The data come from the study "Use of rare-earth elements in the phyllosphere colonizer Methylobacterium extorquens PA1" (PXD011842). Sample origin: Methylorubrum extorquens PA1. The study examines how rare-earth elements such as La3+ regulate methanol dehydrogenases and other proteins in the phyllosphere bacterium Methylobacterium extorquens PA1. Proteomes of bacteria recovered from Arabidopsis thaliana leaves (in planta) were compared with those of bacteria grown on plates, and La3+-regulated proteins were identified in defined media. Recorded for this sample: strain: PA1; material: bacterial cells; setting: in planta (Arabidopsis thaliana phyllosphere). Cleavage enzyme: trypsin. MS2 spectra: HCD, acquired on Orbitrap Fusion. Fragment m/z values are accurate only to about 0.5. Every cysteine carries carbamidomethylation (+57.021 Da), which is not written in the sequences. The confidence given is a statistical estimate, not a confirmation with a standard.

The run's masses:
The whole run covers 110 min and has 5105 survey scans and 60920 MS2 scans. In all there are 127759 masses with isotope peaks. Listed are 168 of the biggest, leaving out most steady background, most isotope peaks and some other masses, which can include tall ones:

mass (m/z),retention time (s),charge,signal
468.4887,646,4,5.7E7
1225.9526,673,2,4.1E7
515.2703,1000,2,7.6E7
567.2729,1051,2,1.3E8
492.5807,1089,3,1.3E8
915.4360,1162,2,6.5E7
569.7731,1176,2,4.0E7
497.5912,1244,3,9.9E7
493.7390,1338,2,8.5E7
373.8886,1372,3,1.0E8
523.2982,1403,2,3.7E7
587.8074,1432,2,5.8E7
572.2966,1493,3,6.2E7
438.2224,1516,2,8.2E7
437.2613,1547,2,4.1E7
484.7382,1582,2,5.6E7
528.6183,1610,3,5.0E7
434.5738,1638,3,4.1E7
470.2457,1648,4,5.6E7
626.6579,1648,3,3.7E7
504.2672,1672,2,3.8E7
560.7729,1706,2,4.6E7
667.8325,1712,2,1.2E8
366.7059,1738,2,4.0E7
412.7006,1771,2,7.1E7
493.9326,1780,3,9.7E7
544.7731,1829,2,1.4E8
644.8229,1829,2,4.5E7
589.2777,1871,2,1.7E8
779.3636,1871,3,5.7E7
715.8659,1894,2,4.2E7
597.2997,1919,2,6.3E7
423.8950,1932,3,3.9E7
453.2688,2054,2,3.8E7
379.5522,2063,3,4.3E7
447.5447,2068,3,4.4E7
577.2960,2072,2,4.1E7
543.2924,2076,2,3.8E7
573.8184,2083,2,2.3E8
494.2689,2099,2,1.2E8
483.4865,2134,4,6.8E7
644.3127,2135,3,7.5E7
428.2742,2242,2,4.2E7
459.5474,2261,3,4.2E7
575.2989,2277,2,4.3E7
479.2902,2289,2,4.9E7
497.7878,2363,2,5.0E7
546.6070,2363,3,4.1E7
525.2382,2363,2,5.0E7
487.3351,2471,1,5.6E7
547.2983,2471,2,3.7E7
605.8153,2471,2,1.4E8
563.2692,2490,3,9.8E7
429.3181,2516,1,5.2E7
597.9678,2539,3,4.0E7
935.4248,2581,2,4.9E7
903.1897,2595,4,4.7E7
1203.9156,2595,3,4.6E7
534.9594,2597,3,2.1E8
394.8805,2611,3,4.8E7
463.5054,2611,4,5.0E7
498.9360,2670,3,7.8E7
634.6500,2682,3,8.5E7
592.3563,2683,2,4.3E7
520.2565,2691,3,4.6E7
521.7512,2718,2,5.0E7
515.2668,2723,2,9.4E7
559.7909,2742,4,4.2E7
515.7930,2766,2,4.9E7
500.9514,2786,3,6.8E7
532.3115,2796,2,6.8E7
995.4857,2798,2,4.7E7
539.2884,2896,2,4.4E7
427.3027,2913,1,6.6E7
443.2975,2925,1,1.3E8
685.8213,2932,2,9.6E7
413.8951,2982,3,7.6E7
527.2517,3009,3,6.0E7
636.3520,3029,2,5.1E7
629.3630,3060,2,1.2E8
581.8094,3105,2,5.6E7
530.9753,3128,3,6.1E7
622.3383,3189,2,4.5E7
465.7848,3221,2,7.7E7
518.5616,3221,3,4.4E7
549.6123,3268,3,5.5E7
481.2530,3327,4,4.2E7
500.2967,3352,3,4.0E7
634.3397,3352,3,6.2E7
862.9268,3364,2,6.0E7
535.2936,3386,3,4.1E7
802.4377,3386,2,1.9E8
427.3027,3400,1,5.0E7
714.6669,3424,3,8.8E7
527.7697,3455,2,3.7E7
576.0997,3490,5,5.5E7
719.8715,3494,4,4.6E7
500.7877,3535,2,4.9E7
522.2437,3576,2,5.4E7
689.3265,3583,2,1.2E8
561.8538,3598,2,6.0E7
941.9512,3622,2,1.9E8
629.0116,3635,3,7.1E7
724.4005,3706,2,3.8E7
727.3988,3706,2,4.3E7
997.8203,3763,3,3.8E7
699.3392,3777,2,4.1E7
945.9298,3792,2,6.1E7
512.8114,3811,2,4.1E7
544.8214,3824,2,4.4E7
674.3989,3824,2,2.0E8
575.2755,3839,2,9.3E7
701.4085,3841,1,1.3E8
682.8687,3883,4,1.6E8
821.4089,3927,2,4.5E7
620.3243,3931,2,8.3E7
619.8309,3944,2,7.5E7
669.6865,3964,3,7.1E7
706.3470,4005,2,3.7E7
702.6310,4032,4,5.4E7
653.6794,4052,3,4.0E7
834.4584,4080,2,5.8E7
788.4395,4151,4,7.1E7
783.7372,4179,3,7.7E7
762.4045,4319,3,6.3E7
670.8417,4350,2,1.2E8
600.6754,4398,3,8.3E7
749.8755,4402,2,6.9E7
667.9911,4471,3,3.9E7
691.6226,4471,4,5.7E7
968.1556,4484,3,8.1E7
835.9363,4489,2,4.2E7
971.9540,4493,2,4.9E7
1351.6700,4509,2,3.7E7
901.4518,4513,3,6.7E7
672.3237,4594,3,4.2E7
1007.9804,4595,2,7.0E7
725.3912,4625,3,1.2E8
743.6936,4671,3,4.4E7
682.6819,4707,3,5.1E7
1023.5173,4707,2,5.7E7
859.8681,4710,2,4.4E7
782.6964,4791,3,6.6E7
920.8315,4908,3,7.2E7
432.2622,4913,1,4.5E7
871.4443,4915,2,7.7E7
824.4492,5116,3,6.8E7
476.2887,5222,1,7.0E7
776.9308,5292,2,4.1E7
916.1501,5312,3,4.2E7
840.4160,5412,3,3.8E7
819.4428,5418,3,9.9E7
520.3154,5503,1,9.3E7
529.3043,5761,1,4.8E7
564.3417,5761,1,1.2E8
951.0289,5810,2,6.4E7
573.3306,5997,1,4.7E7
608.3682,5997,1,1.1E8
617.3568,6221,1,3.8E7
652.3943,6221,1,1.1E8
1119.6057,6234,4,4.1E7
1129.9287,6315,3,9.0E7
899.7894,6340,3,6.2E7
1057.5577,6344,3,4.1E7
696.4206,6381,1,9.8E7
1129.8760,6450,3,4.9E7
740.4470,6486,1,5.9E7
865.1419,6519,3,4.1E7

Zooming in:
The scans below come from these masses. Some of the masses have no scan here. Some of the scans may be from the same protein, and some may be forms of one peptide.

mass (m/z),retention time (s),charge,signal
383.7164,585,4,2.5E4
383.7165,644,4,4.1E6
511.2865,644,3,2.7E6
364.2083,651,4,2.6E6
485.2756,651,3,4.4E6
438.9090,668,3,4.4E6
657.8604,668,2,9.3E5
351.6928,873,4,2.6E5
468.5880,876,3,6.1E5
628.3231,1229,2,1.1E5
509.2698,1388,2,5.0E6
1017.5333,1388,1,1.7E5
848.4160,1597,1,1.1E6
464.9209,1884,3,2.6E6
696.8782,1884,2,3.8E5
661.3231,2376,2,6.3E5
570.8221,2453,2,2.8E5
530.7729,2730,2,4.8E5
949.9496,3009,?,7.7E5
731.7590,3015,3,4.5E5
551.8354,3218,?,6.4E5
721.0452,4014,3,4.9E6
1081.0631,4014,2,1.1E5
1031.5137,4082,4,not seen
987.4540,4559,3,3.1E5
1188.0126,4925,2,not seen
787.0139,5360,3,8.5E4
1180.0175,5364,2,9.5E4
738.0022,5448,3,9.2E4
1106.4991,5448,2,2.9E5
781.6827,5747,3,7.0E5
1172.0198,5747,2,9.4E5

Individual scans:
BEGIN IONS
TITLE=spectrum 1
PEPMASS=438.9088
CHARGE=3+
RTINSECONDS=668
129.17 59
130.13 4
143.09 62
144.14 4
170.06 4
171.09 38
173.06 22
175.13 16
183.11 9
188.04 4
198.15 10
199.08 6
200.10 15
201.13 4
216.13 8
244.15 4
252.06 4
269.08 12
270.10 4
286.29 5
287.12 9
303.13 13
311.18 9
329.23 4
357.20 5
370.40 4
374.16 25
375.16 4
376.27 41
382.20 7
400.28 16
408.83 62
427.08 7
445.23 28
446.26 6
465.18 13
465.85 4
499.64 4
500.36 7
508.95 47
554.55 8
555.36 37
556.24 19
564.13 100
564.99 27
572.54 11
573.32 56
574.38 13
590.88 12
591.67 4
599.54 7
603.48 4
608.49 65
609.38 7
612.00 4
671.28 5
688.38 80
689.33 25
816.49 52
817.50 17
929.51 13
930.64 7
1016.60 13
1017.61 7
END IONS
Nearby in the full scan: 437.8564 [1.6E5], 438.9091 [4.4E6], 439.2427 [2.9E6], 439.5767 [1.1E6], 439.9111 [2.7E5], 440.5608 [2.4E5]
Peptide: VAQSIKDQAAQR
Certainty: almost certain
Next best: none
Source protein: Transcription termination/antitermination protein NusG (nusG, A0A1S1P0P0, Methylorubrum extorquens)
Matched peaks:
175.13,y1
303.13,y2
374.16,y3
445.23,y4
573.32,y5
287.12,y5^2
688.38,y6
816.49,y7
408.83,y7^2
929.51,y8
465.18,y8^2
1016.60,y9
508.95,y9^2
608.49,y11^2
171.09,b2
357.20,y3-NH3
555.36,y5-H2O
671.28,y6-NH3
143.09,a2
375.16,y3 isotope
446.26,y4 isotope
574.38,y5 isotope
689.33,y6 isotope
817.50,y7 isotope
930.64,y8 isotope
1017.61,y9 isotope

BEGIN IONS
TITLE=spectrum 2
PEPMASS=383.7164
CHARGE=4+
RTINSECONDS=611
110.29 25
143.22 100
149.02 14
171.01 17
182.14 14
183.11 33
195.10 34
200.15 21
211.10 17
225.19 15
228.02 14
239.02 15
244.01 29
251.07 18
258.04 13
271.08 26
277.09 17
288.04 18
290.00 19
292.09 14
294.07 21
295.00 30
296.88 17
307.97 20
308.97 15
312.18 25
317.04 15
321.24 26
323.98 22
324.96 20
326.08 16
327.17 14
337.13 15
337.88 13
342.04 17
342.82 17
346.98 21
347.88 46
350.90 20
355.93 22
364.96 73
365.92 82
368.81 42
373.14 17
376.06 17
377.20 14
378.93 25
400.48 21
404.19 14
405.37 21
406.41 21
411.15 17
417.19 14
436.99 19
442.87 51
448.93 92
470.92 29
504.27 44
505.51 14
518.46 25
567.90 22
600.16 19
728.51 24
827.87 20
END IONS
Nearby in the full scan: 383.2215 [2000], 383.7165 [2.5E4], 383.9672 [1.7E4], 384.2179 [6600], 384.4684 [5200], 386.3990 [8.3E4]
Peptide: AVQVGHLVSHSNRK
Certainty: almost certain
Next best: none
Source protein: Large ribosomal subunit protein bL28 (rpmB, A9W6T5, Methylorubrum extorquens)
Matched peaks:
417.19,y3
504.27,y4
728.51,y6
364.96,y6^2
470.92,y8^2
567.90,y10^2
171.01,b2
296.88,b6^2
143.22,a2

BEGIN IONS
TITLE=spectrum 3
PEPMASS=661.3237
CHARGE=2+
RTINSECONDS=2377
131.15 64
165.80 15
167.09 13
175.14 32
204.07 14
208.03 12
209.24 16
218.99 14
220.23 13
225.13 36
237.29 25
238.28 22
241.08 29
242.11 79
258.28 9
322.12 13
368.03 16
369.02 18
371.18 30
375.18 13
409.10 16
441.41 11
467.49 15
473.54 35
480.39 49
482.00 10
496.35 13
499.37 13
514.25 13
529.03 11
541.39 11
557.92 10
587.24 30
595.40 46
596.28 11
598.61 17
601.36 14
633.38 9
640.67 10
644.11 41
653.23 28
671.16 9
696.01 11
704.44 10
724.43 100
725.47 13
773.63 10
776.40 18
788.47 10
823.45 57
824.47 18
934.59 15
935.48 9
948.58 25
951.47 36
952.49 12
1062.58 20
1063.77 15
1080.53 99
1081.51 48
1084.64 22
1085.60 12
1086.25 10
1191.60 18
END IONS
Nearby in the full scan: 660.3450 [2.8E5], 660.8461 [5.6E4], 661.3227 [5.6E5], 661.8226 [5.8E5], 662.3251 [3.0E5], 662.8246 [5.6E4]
Peptide: LQEQVEDSAFR
Certainty: almost certain
Next best: none
Source protein: Protein SlyX homolog (slyX, B7KT65, Methylorubrum extorquens)
Matched peaks:
175.14,y1
322.12,y2
480.39,y4
595.40,y5
724.43,y6
823.45,y7
951.47,y8
1080.53,y9
242.11,b2
371.18,b3
499.37,b4
375.18,y3-H2O
1191.60,y10-NH3
225.13,b2-NH3
596.28,y5 isotope
725.47,y6 isotope
824.47,y7 isotope
952.49,y8 isotope
1081.51,y9 isotope

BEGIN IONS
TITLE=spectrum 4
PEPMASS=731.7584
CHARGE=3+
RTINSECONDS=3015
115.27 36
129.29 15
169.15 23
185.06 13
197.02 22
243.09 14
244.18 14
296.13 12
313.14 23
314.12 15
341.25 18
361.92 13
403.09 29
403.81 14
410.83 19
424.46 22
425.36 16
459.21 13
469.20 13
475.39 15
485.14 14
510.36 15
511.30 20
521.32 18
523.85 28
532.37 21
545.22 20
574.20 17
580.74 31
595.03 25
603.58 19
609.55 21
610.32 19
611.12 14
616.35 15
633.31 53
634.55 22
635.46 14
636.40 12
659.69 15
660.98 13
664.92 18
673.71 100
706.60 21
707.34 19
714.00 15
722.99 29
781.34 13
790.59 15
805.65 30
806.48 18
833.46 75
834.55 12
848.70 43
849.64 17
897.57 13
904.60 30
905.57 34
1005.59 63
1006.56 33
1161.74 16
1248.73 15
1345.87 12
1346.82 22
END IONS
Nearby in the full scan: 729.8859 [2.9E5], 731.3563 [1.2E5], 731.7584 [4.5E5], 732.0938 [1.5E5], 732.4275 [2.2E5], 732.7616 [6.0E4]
Peptide: unknown

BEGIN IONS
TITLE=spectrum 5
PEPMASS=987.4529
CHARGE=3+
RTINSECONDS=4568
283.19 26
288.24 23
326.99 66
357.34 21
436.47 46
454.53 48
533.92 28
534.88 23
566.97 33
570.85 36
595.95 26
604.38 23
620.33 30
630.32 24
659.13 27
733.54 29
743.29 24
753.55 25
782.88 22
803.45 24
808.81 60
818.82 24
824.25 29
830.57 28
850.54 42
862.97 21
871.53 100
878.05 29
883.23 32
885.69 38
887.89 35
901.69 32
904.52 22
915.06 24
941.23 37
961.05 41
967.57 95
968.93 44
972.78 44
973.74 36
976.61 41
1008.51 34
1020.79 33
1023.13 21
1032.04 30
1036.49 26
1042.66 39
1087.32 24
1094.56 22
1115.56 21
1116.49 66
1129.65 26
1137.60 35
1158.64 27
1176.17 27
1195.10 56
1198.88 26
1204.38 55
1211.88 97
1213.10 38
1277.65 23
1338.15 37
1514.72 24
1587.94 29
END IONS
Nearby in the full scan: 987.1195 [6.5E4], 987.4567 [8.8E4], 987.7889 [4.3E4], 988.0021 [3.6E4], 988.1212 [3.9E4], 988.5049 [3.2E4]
Peptide: unidentified

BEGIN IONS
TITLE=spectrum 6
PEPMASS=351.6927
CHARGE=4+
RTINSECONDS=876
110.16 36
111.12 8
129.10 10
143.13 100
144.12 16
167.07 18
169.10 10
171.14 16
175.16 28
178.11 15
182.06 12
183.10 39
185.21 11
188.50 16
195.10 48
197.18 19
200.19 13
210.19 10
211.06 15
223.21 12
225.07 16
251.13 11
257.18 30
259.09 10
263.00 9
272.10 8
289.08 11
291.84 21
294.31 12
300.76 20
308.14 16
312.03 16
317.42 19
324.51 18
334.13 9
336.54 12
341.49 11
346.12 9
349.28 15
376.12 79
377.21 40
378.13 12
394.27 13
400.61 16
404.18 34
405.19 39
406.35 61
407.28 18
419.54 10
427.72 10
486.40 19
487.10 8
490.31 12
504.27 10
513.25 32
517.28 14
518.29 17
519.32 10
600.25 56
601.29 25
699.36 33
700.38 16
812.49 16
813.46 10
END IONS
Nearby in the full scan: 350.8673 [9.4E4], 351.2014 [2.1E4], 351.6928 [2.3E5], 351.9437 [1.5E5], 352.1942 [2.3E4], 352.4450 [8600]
Against scan 2, the neutral mass is about 128.09 Da lighter. The peaks in common include scan 2's b2. Shifted by that mass, divided by the ion's charge: that scan's y3 to 289.08 (y2 here), y4 to 376.12 (y3 here), y6 to 600.25 (y5 here), y6^2 to 300.76 (y5^2 here).
Peptide: AVQVGHLVSHSNR
Certainty: almost certain
Next best: none
Source protein: Large ribosomal subunit protein bL28 (rpmB, A9W6T5, Methylorubrum extorquens)
Matched peaks:
175.16,y1
289.08,y2
376.12,y3
513.25,y4
257.18,y4^2
600.25,y5
300.76,y5^2
699.36,y6
812.49,y7
171.14,b2
272.10,y2-NH3
143.13,a2
110.16,imm(H)
601.29,y5 isotope
700.38,y6 isotope
813.46,y7 isotope

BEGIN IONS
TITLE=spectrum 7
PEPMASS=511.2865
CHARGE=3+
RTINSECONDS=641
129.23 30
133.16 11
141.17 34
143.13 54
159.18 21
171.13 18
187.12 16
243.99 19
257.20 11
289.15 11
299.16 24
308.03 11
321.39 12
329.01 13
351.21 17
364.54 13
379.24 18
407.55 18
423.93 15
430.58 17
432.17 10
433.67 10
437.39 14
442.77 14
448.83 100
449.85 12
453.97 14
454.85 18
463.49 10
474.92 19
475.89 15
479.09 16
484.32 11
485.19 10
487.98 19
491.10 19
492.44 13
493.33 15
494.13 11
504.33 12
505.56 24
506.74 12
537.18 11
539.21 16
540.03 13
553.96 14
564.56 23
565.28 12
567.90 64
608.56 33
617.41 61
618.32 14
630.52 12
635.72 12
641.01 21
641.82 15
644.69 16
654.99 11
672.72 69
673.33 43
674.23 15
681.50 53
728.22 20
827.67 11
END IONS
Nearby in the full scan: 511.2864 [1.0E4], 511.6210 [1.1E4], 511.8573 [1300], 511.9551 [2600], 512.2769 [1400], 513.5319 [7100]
The same neutral mass as scan 2, at another charge. Recurring here: scan 2's y4, y6 and y10^2.
Peptide: AVQVGHLVSHSNRK
Certainty: almost certain
Next best: none
Source protein: Large ribosomal subunit protein bL28 (rpmB, A9W6T5, Methylorubrum extorquens)
Matched peaks:
504.33,y4
728.22,y6
539.21,y9^2
567.90,y10^2
617.41,y11^2
681.50,y12^2
299.16,b3
143.13,a2

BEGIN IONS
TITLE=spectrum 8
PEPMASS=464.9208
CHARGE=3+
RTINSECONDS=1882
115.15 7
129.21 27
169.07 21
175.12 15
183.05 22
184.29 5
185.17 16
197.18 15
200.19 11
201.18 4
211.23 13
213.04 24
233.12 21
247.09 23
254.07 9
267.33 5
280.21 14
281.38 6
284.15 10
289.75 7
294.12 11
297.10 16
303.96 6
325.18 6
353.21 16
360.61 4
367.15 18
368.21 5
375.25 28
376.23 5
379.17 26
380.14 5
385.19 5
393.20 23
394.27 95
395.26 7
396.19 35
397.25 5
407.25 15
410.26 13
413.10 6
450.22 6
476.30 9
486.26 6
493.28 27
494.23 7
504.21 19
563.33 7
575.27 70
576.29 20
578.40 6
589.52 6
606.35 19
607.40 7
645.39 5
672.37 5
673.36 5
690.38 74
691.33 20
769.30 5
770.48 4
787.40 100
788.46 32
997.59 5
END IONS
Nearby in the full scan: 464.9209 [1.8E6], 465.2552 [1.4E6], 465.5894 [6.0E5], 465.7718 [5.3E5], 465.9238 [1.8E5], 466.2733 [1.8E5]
Peptide: AKPVPIPDAEAER
Certainty: almost certain
Next best: none
Source protein: Transcription termination/antitermination protein NusG (nusG, A0A1S1P0P0, Methylorubrum extorquens)
Matched peaks:
175.12,y1
375.25,y3
504.21,y4
575.27,y5
690.38,y6
787.40,y7
394.27,y7^2
997.59,y9
200.19,b2
297.10,b3
396.19,b4
493.28,b5
247.09,b5^2
606.35,b6
486.26,y4-H2O
769.30,y7-H2O
385.19,y7-H2O^2
183.05,b2-NH3
280.21,b3-NH3
379.17,b4-NH3
476.30,b5-NH3
376.23,y3 isotope
380.14,b4-NH3 isotope
397.25,b4 isotope
494.23,b5 isotope
576.29,y5 isotope
607.40,b6 isotope
691.33,y6 isotope
788.46,y7 isotope

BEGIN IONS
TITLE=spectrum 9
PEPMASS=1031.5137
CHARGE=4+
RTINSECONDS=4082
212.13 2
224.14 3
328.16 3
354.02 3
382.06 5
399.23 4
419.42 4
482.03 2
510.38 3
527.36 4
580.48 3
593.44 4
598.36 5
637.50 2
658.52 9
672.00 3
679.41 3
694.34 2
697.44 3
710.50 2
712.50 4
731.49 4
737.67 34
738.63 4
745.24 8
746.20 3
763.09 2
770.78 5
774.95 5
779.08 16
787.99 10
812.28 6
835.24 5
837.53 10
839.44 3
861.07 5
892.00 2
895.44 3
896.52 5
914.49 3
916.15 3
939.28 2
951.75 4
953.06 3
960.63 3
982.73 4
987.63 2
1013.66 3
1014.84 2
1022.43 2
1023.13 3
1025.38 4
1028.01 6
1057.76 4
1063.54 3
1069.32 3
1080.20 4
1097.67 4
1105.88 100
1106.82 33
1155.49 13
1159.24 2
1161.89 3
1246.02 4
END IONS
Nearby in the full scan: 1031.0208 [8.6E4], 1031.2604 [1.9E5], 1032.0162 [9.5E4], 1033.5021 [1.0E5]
Peptide: unidentified

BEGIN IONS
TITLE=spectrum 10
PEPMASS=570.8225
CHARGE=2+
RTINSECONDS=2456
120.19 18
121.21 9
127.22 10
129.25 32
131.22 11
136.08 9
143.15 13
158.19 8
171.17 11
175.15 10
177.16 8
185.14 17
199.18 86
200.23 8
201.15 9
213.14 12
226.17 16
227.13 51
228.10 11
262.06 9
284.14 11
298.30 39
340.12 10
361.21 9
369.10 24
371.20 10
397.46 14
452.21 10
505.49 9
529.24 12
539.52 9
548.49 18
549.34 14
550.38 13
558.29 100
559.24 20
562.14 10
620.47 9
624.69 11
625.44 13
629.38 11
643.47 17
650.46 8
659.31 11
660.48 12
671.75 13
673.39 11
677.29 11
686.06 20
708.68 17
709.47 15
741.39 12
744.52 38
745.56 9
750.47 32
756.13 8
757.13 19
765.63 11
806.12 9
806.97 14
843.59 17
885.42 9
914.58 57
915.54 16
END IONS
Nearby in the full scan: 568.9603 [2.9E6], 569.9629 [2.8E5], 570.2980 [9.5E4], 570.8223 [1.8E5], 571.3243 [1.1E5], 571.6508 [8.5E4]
Peptide: LIAVADPGAASR
Certainty: almost certain
Next best: none
Source protein: Gfo/Idh/MocA family oxidoreductase (KEC54_15105, A0AAX3WBA4, Methylorubrum extorquens)
Matched peaks:
175.15,y1
262.06,y2
558.29,y6
673.39,y7
744.52,y8
843.59,y9
914.58,y10
227.13,b2
298.30,b3
397.46,b4
158.19,y1-NH3
199.18,a2
562.14,parent-H2O^2
559.24,y6 isotope
745.56,y8 isotope
915.54,y10 isotope

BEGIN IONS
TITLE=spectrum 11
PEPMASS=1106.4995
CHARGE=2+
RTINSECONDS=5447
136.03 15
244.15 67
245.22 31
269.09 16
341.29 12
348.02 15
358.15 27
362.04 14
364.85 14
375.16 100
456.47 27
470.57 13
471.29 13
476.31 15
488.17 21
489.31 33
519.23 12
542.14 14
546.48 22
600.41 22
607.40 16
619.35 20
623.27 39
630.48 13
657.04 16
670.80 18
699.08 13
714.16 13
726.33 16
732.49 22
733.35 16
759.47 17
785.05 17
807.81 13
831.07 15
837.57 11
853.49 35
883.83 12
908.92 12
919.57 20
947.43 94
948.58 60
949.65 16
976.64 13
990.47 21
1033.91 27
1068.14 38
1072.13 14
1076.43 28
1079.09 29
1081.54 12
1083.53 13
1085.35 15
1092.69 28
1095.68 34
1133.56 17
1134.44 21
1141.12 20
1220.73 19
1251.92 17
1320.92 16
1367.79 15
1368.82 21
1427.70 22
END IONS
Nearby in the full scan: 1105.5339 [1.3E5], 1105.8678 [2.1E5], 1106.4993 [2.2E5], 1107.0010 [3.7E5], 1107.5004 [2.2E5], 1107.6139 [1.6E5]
Peptide: NEMIEDIFSGEPNLSMTER
Certainty: almost certain
Next best: none
Source protein: DUF2892 domain-containing protein (BK022_04130, A0A1S1P3U5, Methylorubrum extorquens)
Matched peaks:
623.27,y5
947.43,y8
1076.43,y9
1133.56,y10
1220.73,y11
1367.79,y12
919.57,y16^2
244.15,b2
375.16,b3
488.17,b4
519.23,y4-NH3
358.15,b3-NH3
471.29,b4-NH3
600.41,b5-NH3
714.16,b6-H2O
948.58,y8 isotope

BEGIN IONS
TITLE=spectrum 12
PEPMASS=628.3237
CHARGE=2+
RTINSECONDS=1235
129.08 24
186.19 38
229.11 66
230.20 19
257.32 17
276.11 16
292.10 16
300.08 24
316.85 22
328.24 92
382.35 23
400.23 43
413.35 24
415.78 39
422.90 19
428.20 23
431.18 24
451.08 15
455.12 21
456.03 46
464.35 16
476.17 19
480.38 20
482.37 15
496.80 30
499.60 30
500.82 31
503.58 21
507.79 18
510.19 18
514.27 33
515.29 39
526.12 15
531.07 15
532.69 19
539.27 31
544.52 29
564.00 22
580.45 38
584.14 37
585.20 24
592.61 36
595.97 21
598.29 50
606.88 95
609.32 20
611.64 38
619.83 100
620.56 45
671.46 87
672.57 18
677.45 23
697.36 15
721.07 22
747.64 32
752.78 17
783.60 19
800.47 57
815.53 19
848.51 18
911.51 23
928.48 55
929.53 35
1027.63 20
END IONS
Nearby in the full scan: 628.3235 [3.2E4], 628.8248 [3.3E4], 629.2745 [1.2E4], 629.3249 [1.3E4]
Peptide: (+43.01)-GQVQEGVDRPK
Certainty: highly likely
Next best: none
Source protein: Transcription termination/antitermination protein NusG (nusG, A0A1S1P0P0, Methylorubrum extorquens)
Matched peaks:
400.23,y3
515.29,y4
671.46,y6
800.47,y7
928.48,y8
1027.63,y9
514.27,y9^2
229.11,b2
328.24,b3
129.08,y1-H2O
382.35,y3-H2O
911.51,y8-NH3
300.08,a3
428.20,a4
672.57,y6 isotope
929.53,y8 isotope

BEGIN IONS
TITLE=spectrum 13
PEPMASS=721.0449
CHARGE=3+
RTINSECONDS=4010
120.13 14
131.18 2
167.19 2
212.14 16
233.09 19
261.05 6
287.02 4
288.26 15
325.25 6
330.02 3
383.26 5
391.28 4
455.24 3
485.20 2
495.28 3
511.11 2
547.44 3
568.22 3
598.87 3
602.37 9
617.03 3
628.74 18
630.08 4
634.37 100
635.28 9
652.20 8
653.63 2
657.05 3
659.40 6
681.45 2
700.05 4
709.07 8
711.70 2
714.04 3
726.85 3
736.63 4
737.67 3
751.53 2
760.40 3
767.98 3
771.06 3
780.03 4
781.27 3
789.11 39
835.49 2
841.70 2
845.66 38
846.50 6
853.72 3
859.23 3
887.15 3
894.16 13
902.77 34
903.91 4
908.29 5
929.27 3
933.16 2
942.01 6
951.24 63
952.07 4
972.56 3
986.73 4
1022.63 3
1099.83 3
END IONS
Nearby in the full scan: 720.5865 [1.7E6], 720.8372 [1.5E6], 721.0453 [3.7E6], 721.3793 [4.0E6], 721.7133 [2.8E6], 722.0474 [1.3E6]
Peptide: FLPNLCNVTLQSDTLNRR
Certainty: almost certain
Next best: none
Source protein: Large ribosomal subunit protein bL28 (rpmB, A9W6T5, Methylorubrum extorquens)
Matched peaks:
659.40,y5
652.20,y11^2
709.07,y12^2
789.11,y13^2
845.66,y14^2
902.77,y15^2
951.24,y16^2
634.37,y16^3
261.05,b2
455.24,b4-NH3
233.09,a2
602.37,y10^2 or y15^3
628.74,y16-H2O^3 or y16-NH3^3
120.13,imm(F)

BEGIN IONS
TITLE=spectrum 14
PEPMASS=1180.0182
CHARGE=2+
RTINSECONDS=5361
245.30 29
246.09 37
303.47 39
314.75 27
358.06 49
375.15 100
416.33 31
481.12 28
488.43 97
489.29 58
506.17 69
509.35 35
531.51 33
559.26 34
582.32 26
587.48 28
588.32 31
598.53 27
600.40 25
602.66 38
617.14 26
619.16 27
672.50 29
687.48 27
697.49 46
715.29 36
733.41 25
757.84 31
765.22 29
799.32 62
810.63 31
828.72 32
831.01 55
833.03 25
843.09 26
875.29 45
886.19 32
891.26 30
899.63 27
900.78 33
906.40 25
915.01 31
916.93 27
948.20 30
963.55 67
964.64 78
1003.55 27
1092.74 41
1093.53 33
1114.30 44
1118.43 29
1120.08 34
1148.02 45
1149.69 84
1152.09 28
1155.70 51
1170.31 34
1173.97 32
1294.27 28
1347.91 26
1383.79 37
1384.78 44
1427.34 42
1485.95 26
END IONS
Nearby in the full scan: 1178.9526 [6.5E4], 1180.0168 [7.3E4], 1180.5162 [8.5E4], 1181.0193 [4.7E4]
Peptide: MNEMIEDIFSGEPNLSM(+15.99)TER
Certainty: highly likely
Next best: none
Source protein: DUF2892 domain-containing protein (BK022_04130, A0A1S1P3U5, Methylorubrum extorquens)
Matched peaks:
963.55,y8
1092.74,y9
1149.69,y10
1383.79,y12
246.09,b2
375.15,b3
506.17,b4
619.16,b5 or y11^2

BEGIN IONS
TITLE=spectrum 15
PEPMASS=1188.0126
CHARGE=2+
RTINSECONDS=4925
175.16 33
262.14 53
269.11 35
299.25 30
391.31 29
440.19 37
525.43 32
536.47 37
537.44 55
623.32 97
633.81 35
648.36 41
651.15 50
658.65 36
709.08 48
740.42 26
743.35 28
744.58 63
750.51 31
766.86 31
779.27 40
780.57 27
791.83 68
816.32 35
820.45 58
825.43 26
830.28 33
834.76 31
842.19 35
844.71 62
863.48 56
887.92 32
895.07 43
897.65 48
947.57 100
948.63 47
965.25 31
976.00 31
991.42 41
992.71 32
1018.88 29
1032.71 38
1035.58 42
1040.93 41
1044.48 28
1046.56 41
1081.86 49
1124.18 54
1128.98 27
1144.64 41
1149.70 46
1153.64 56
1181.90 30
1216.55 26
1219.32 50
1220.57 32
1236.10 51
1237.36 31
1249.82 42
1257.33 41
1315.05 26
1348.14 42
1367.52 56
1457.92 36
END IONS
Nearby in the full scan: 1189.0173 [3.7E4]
Against scan 11, this peptide measures about 163.03 Da heavier. Recurring here: that scan's y5, y8, y11 and y12. Moved by the same mass: that scan's b4 to 651.15 (b5 here).
Peptide: M(+15.99)NEM(+15.99)IEDIFSGEPNLSMTER
Certainty: almost certain
Next best: none
Source protein: DUF2892 domain-containing protein (BK022_04130, A0A1S1P3U5, Methylorubrum extorquens)
Matched peaks:
175.16,y1
536.47,y4
623.32,y5
947.57,y8
1220.57,y11
1367.52,y12
262.14,b2
391.31,b3
651.15,b5
780.57,b6
948.63,y8 isotope

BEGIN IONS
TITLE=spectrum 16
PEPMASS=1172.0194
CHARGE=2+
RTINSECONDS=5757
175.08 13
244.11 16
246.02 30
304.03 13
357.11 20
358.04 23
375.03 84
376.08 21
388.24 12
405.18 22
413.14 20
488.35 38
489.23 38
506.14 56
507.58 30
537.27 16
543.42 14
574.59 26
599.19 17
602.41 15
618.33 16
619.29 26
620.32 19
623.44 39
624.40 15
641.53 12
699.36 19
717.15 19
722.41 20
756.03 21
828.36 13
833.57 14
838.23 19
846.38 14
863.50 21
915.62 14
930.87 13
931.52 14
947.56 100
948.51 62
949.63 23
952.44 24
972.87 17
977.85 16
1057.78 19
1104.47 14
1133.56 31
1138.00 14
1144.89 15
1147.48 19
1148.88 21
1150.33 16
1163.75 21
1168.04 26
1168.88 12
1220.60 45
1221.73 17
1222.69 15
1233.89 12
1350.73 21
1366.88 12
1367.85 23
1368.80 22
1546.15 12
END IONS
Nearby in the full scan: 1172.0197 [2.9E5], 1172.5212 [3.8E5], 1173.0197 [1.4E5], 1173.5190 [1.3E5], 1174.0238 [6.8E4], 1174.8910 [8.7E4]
Compared with scan 14, this peptide measures about 16.00 Da lighter. The peaks in common include scan 14's b2, b3 and b4. Shifted by that mass: scan 14's y8 to 947.56, y10 to 1133.56, y12 to 1367.85.
Peptide: MNEMIEDIFSGEPNLSMTER
Certainty: almost certain
Next best: none
Source protein: DUF2892 domain-containing protein (BK022_04130, A0A1S1P3U5, Methylorubrum extorquens)
Matched peaks:
175.08,y1
304.03,y2
405.18,y3
623.44,y5
947.56,y8
1133.56,y10
1220.60,y11
1367.85,y12
246.02,b2
375.03,b3
506.14,b4
619.29,b5
863.50,b7
388.24,y3-NH3
357.11,b3-H2O
358.04,b3-NH3
488.35,b4-H2O
489.23,b4-NH3
846.38,b7-NH3
376.08,b3 isotope
624.40,y5 isotope
948.51,y8 isotope
1221.73,y11 isotope
1368.80,y12 isotope

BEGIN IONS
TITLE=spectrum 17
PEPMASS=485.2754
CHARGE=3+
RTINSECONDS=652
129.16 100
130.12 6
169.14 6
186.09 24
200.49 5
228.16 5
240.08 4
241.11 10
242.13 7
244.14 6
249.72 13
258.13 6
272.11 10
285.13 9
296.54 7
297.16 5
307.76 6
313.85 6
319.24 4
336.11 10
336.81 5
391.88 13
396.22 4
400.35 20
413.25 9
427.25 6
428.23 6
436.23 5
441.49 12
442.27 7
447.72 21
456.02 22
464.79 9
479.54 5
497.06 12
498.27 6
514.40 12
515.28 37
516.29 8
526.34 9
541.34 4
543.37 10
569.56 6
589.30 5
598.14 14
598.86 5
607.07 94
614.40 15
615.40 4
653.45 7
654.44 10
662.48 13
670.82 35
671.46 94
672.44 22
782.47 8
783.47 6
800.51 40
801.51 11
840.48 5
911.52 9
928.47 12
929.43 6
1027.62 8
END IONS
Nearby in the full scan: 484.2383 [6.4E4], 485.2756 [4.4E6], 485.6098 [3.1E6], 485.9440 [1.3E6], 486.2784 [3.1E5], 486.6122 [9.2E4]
Compared with scan 12, this peptide measures about 198.17 Da heavier. Recurring here: scan 12's y3, y4, y6, y7, y8, y9 and y9^2. Shifted by that mass: scan 12's b2 to 427.25 (b4 here), b3 to 526.34 (b5 here).
Peptide: IKGQVQEGVDRPK
Certainty: almost certain
Next best: none
Source protein: Transcription termination/antitermination protein NusG (nusG, A0A1S1P0P0, Methylorubrum extorquens)
Matched peaks:
244.14,y2
400.35,y3
515.28,y4
614.40,y5
307.76,y5^2
671.46,y6
336.11,y6^2
800.51,y7
928.47,y8
464.79,y8^2
1027.62,y9
514.40,y9^2
607.07,y11^2
670.82,y12^2
447.72,y12^3
427.25,b4
526.34,b5
840.48,b8
129.16,y1-H2O
653.45,y6-H2O
782.47,y7-H2O
391.88,y7-H2O^2
456.02,y8-H2O^2
654.44,b6 or b12^2
911.52,y8-NH3 or a9
516.29,y4 isotope
615.40,y5 isotope
672.44,y6 isotope
801.51,y7 isotope
929.43,y8 isotope

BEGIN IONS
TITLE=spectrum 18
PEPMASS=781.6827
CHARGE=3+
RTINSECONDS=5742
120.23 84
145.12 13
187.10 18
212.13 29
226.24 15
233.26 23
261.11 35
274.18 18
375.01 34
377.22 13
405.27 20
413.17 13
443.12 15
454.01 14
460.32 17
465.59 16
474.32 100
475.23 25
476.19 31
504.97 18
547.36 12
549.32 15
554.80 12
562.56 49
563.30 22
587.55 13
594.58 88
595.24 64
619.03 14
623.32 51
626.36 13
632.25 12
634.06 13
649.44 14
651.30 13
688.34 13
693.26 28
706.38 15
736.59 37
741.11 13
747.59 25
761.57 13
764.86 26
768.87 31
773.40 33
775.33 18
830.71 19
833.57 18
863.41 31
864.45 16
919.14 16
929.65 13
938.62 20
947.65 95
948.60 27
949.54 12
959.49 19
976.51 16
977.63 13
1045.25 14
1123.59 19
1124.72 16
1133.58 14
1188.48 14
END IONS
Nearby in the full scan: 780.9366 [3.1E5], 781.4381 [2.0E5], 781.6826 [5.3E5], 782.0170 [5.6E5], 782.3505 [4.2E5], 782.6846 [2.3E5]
Same neutral mass as scan 16, at another charge and at about the same time. The peaks in common include scan 16's b7, y3, y5, y8 and y10.
Peptide: MNEMIEDIFSGEPNLSMTER
Certainty: almost certain
Next best: none
Source protein: DUF2892 domain-containing protein (BK022_04130, A0A1S1P3U5, Methylorubrum extorquens)
Matched peaks:
405.27,y3
623.32,y5
736.59,y6
947.65,y8
474.32,y8^2
1133.58,y10
741.11,y13^2
863.41,b7
976.51,b8
1123.59,b9
562.56,b9^2
747.59,b13^2
959.49,b8-NH3
375.01,b6^2 or b3
120.23,imm(F)
864.45,b7 isotope
948.60,y8 isotope
1124.72,b9 isotope

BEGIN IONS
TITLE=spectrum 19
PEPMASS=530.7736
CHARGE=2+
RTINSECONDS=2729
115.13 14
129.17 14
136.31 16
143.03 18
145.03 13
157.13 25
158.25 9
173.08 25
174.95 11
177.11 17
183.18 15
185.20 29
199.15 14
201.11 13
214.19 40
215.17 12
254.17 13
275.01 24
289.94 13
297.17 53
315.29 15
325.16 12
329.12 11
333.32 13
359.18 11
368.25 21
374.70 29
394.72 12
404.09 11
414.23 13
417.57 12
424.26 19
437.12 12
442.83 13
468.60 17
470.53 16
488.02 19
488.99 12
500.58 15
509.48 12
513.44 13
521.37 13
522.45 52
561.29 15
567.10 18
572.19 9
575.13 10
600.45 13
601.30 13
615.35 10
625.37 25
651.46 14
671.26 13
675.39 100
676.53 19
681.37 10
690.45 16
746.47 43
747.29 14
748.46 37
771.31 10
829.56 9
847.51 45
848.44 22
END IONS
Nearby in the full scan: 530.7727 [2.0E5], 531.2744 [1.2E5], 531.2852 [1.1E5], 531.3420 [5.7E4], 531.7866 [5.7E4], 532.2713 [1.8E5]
Peptide: (+43.01)-AVTAGGRDLTG
Certainty: highly likely
Next best: none
Source protein: DUF2892 domain-containing protein (BK022_04130, A0A1S1P3U5, Methylorubrum extorquens)
Matched peaks:
177.11,y2
561.29,y5
675.39,y7
746.47,y8
847.51,y9
424.26,y9^2
115.13,b1
214.19,b2
315.29,b3
297.17,b3-H2O
368.25,b4-H2O
676.53,y7 isotope
747.29,y8 isotope
848.44,y9 isotope

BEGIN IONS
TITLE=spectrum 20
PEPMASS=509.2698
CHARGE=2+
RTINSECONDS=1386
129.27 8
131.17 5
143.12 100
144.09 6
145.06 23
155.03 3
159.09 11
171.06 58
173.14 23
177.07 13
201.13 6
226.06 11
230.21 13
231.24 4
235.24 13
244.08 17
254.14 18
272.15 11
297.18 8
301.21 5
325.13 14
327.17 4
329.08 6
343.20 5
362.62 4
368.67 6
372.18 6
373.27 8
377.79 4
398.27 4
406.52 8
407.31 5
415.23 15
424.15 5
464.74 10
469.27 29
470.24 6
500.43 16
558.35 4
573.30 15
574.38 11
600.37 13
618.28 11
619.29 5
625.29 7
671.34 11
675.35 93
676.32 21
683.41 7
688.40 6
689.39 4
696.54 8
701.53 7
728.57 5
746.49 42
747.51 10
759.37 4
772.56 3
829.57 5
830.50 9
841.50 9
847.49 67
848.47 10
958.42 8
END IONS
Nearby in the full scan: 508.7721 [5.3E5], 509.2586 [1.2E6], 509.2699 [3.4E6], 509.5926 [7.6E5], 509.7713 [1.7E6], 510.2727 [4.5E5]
Relative to scan 19, the neutral mass is about 43.01 Da lighter. The peaks in common include scan 19's y2, y7, y8 and y9. Shifted by that mass: that scan's b2 to 171.06, b3 to 272.15.
Peptide: AVTAGGRDLTG
Certainty: almost certain
Next best: none
Source protein: DUF2892 domain-containing protein (BK022_04130, A0A1S1P3U5, Methylorubrum extorquens)
Matched peaks:
177.07,y2
618.28,y6
675.35,y7
746.49,y8
847.49,y9
171.06,b2
272.15,b3
343.20,b4
841.50,b9
159.09,y2-H2O
600.37,y6-H2O
415.23,y9-H2O^2
464.74,y10-H2O^2
254.14,b3-H2O
325.13,b4-H2O
143.12,a2
244.08,a3
372.18,a5
500.43,parent-H2O^2
619.29,y6 isotope
676.32,y7 isotope
747.51,y8 isotope
848.47,y9 isotope

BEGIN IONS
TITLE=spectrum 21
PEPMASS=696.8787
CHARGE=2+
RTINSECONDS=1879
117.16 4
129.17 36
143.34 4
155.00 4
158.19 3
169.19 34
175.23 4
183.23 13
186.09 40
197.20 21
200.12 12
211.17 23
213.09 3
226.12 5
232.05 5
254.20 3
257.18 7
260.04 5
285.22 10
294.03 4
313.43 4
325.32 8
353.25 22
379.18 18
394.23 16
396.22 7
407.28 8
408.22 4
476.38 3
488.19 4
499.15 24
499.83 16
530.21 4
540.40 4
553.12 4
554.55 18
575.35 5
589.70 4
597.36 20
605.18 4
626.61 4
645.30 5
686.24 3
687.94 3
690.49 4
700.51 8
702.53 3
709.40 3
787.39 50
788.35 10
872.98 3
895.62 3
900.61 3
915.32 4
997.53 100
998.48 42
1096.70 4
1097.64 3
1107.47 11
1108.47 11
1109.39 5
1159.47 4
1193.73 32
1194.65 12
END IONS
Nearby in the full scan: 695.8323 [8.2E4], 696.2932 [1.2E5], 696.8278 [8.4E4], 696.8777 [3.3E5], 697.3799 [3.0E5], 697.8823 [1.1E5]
The same neutral mass as scan 8, in a different charge state and at about the same time. Shared peaks include scan 8's b2, b4, y1, y5, y6, y7, y7^2 and y9.
Peptide: AKPVPIPDAEAER
Certainty: almost certain
Next best: none
Source protein: Transcription termination/antitermination protein NusG (nusG, A0A1S1P0P0, Methylorubrum extorquens)
Matched peaks:
175.23,y1
575.35,y5
690.49,y6
787.39,y7
394.23,y7^2
900.61,y8
997.53,y9
499.15,y9^2
1096.70,y10
1193.73,y11
597.36,y11^2
200.12,b2
396.22,b4
158.19,y1-NH3
183.23,b2-NH3
379.18,b4-NH3
476.38,b5-NH3
687.94,parent-H2O^2
788.35,y7 isotope
998.48,y9 isotope
1194.65,y11 isotope

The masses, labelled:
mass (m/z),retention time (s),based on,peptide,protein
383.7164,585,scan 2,AVQVGHLVSHSNRK,rpmB
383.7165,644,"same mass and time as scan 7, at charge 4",AVQVGHLVSHSNRK,rpmB
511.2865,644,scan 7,AVQVGHLVSHSNRK,rpmB
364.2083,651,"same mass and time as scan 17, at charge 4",IKGQVQEGVDRPK,nusG
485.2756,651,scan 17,IKGQVQEGVDRPK,nusG
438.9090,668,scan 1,VAQSIKDQAAQR,nusG
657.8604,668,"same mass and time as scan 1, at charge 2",VAQSIKDQAAQR,nusG
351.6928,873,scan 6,AVQVGHLVSHSNR,rpmB
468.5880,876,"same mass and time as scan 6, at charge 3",AVQVGHLVSHSNR,rpmB
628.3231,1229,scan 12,(+43.01)-GQVQEGVDRPK,nusG
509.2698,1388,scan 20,AVTAGGRDLTG,DUF2892 domain-containing protein (A0A1S1P3U5)
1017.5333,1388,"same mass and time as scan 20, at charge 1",AVTAGGRDLTG,DUF2892 domain-containing protein (A0A1S1P3U5)
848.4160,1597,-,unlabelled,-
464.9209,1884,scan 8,AKPVPIPDAEAER,nusG
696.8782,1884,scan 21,AKPVPIPDAEAER,nusG
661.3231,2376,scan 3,LQEQVEDSAFR,slyX
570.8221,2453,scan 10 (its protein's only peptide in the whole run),LIAVADPGAASR,Gfo/Idh/MocA family oxidoreductase (A0AAX3WBA4) (rests on one peptide)
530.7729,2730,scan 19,(+43.01)-AVTAGGRDLTG,DUF2892 domain-containing protein (A0A1S1P3U5)
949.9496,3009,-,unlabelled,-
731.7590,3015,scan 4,unlabelled,-
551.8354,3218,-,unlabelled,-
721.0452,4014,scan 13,FLPNLCNVTLQSDTLNRR,rpmB
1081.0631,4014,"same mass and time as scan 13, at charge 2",FLPNLCNVTLQSDTLNRR,rpmB
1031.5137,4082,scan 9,unlabelled,-
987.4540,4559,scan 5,unlabelled,-
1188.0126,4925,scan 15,M(+15.99)NEM(+15.99)IEDIFSGEPNLSMTER,DUF2892 domain-containing protein (A0A1S1P3U5)
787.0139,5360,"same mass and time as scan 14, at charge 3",MNEMIEDIFSGEPNLSM(+15.99)TER,DUF2892 domain-containing protein (A0A1S1P3U5)
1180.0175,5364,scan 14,MNEMIEDIFSGEPNLSM(+15.99)TER,DUF2892 domain-containing protein (A0A1S1P3U5)
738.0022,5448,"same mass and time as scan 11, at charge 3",NEMIEDIFSGEPNLSMTER,DUF2892 domain-containing protein (A0A1S1P3U5)
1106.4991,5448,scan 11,NEMIEDIFSGEPNLSMTER,DUF2892 domain-containing protein (A0A1S1P3U5)
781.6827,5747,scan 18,MNEMIEDIFSGEPNLSMTER,DUF2892 domain-containing protein (A0A1S1P3U5)
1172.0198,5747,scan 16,MNEMIEDIFSGEPNLSMTER,DUF2892 domain-containing protein (A0A1S1P3U5)

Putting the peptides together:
- Scans 1, 8, 12, 17 and 21: 4 peptides of Transcription termination/antitermination protein NusG (nusG, A0A1S1P0P0, Methylorubrum extorquens). These scans cover residues 18-29 and 94-119 of its 177 residues.
- Scans 2, 6, 7 and 13: 3 peptides of Large ribosomal subunit protein bL28 (rpmB, A9W6T5, Methylorubrum extorquens). These scans cover residues 11-24 and 29-46 of its 101 residues.
- Scans 11, 14, 15, 16, 18, 19 and 20: 3 peptides of DUF2892 domain-containing protein (BK022_04130, A0A1S1P3U5, Methylorubrum extorquens). These scans cover residues 1-20 and 67-77 of its 77 residues.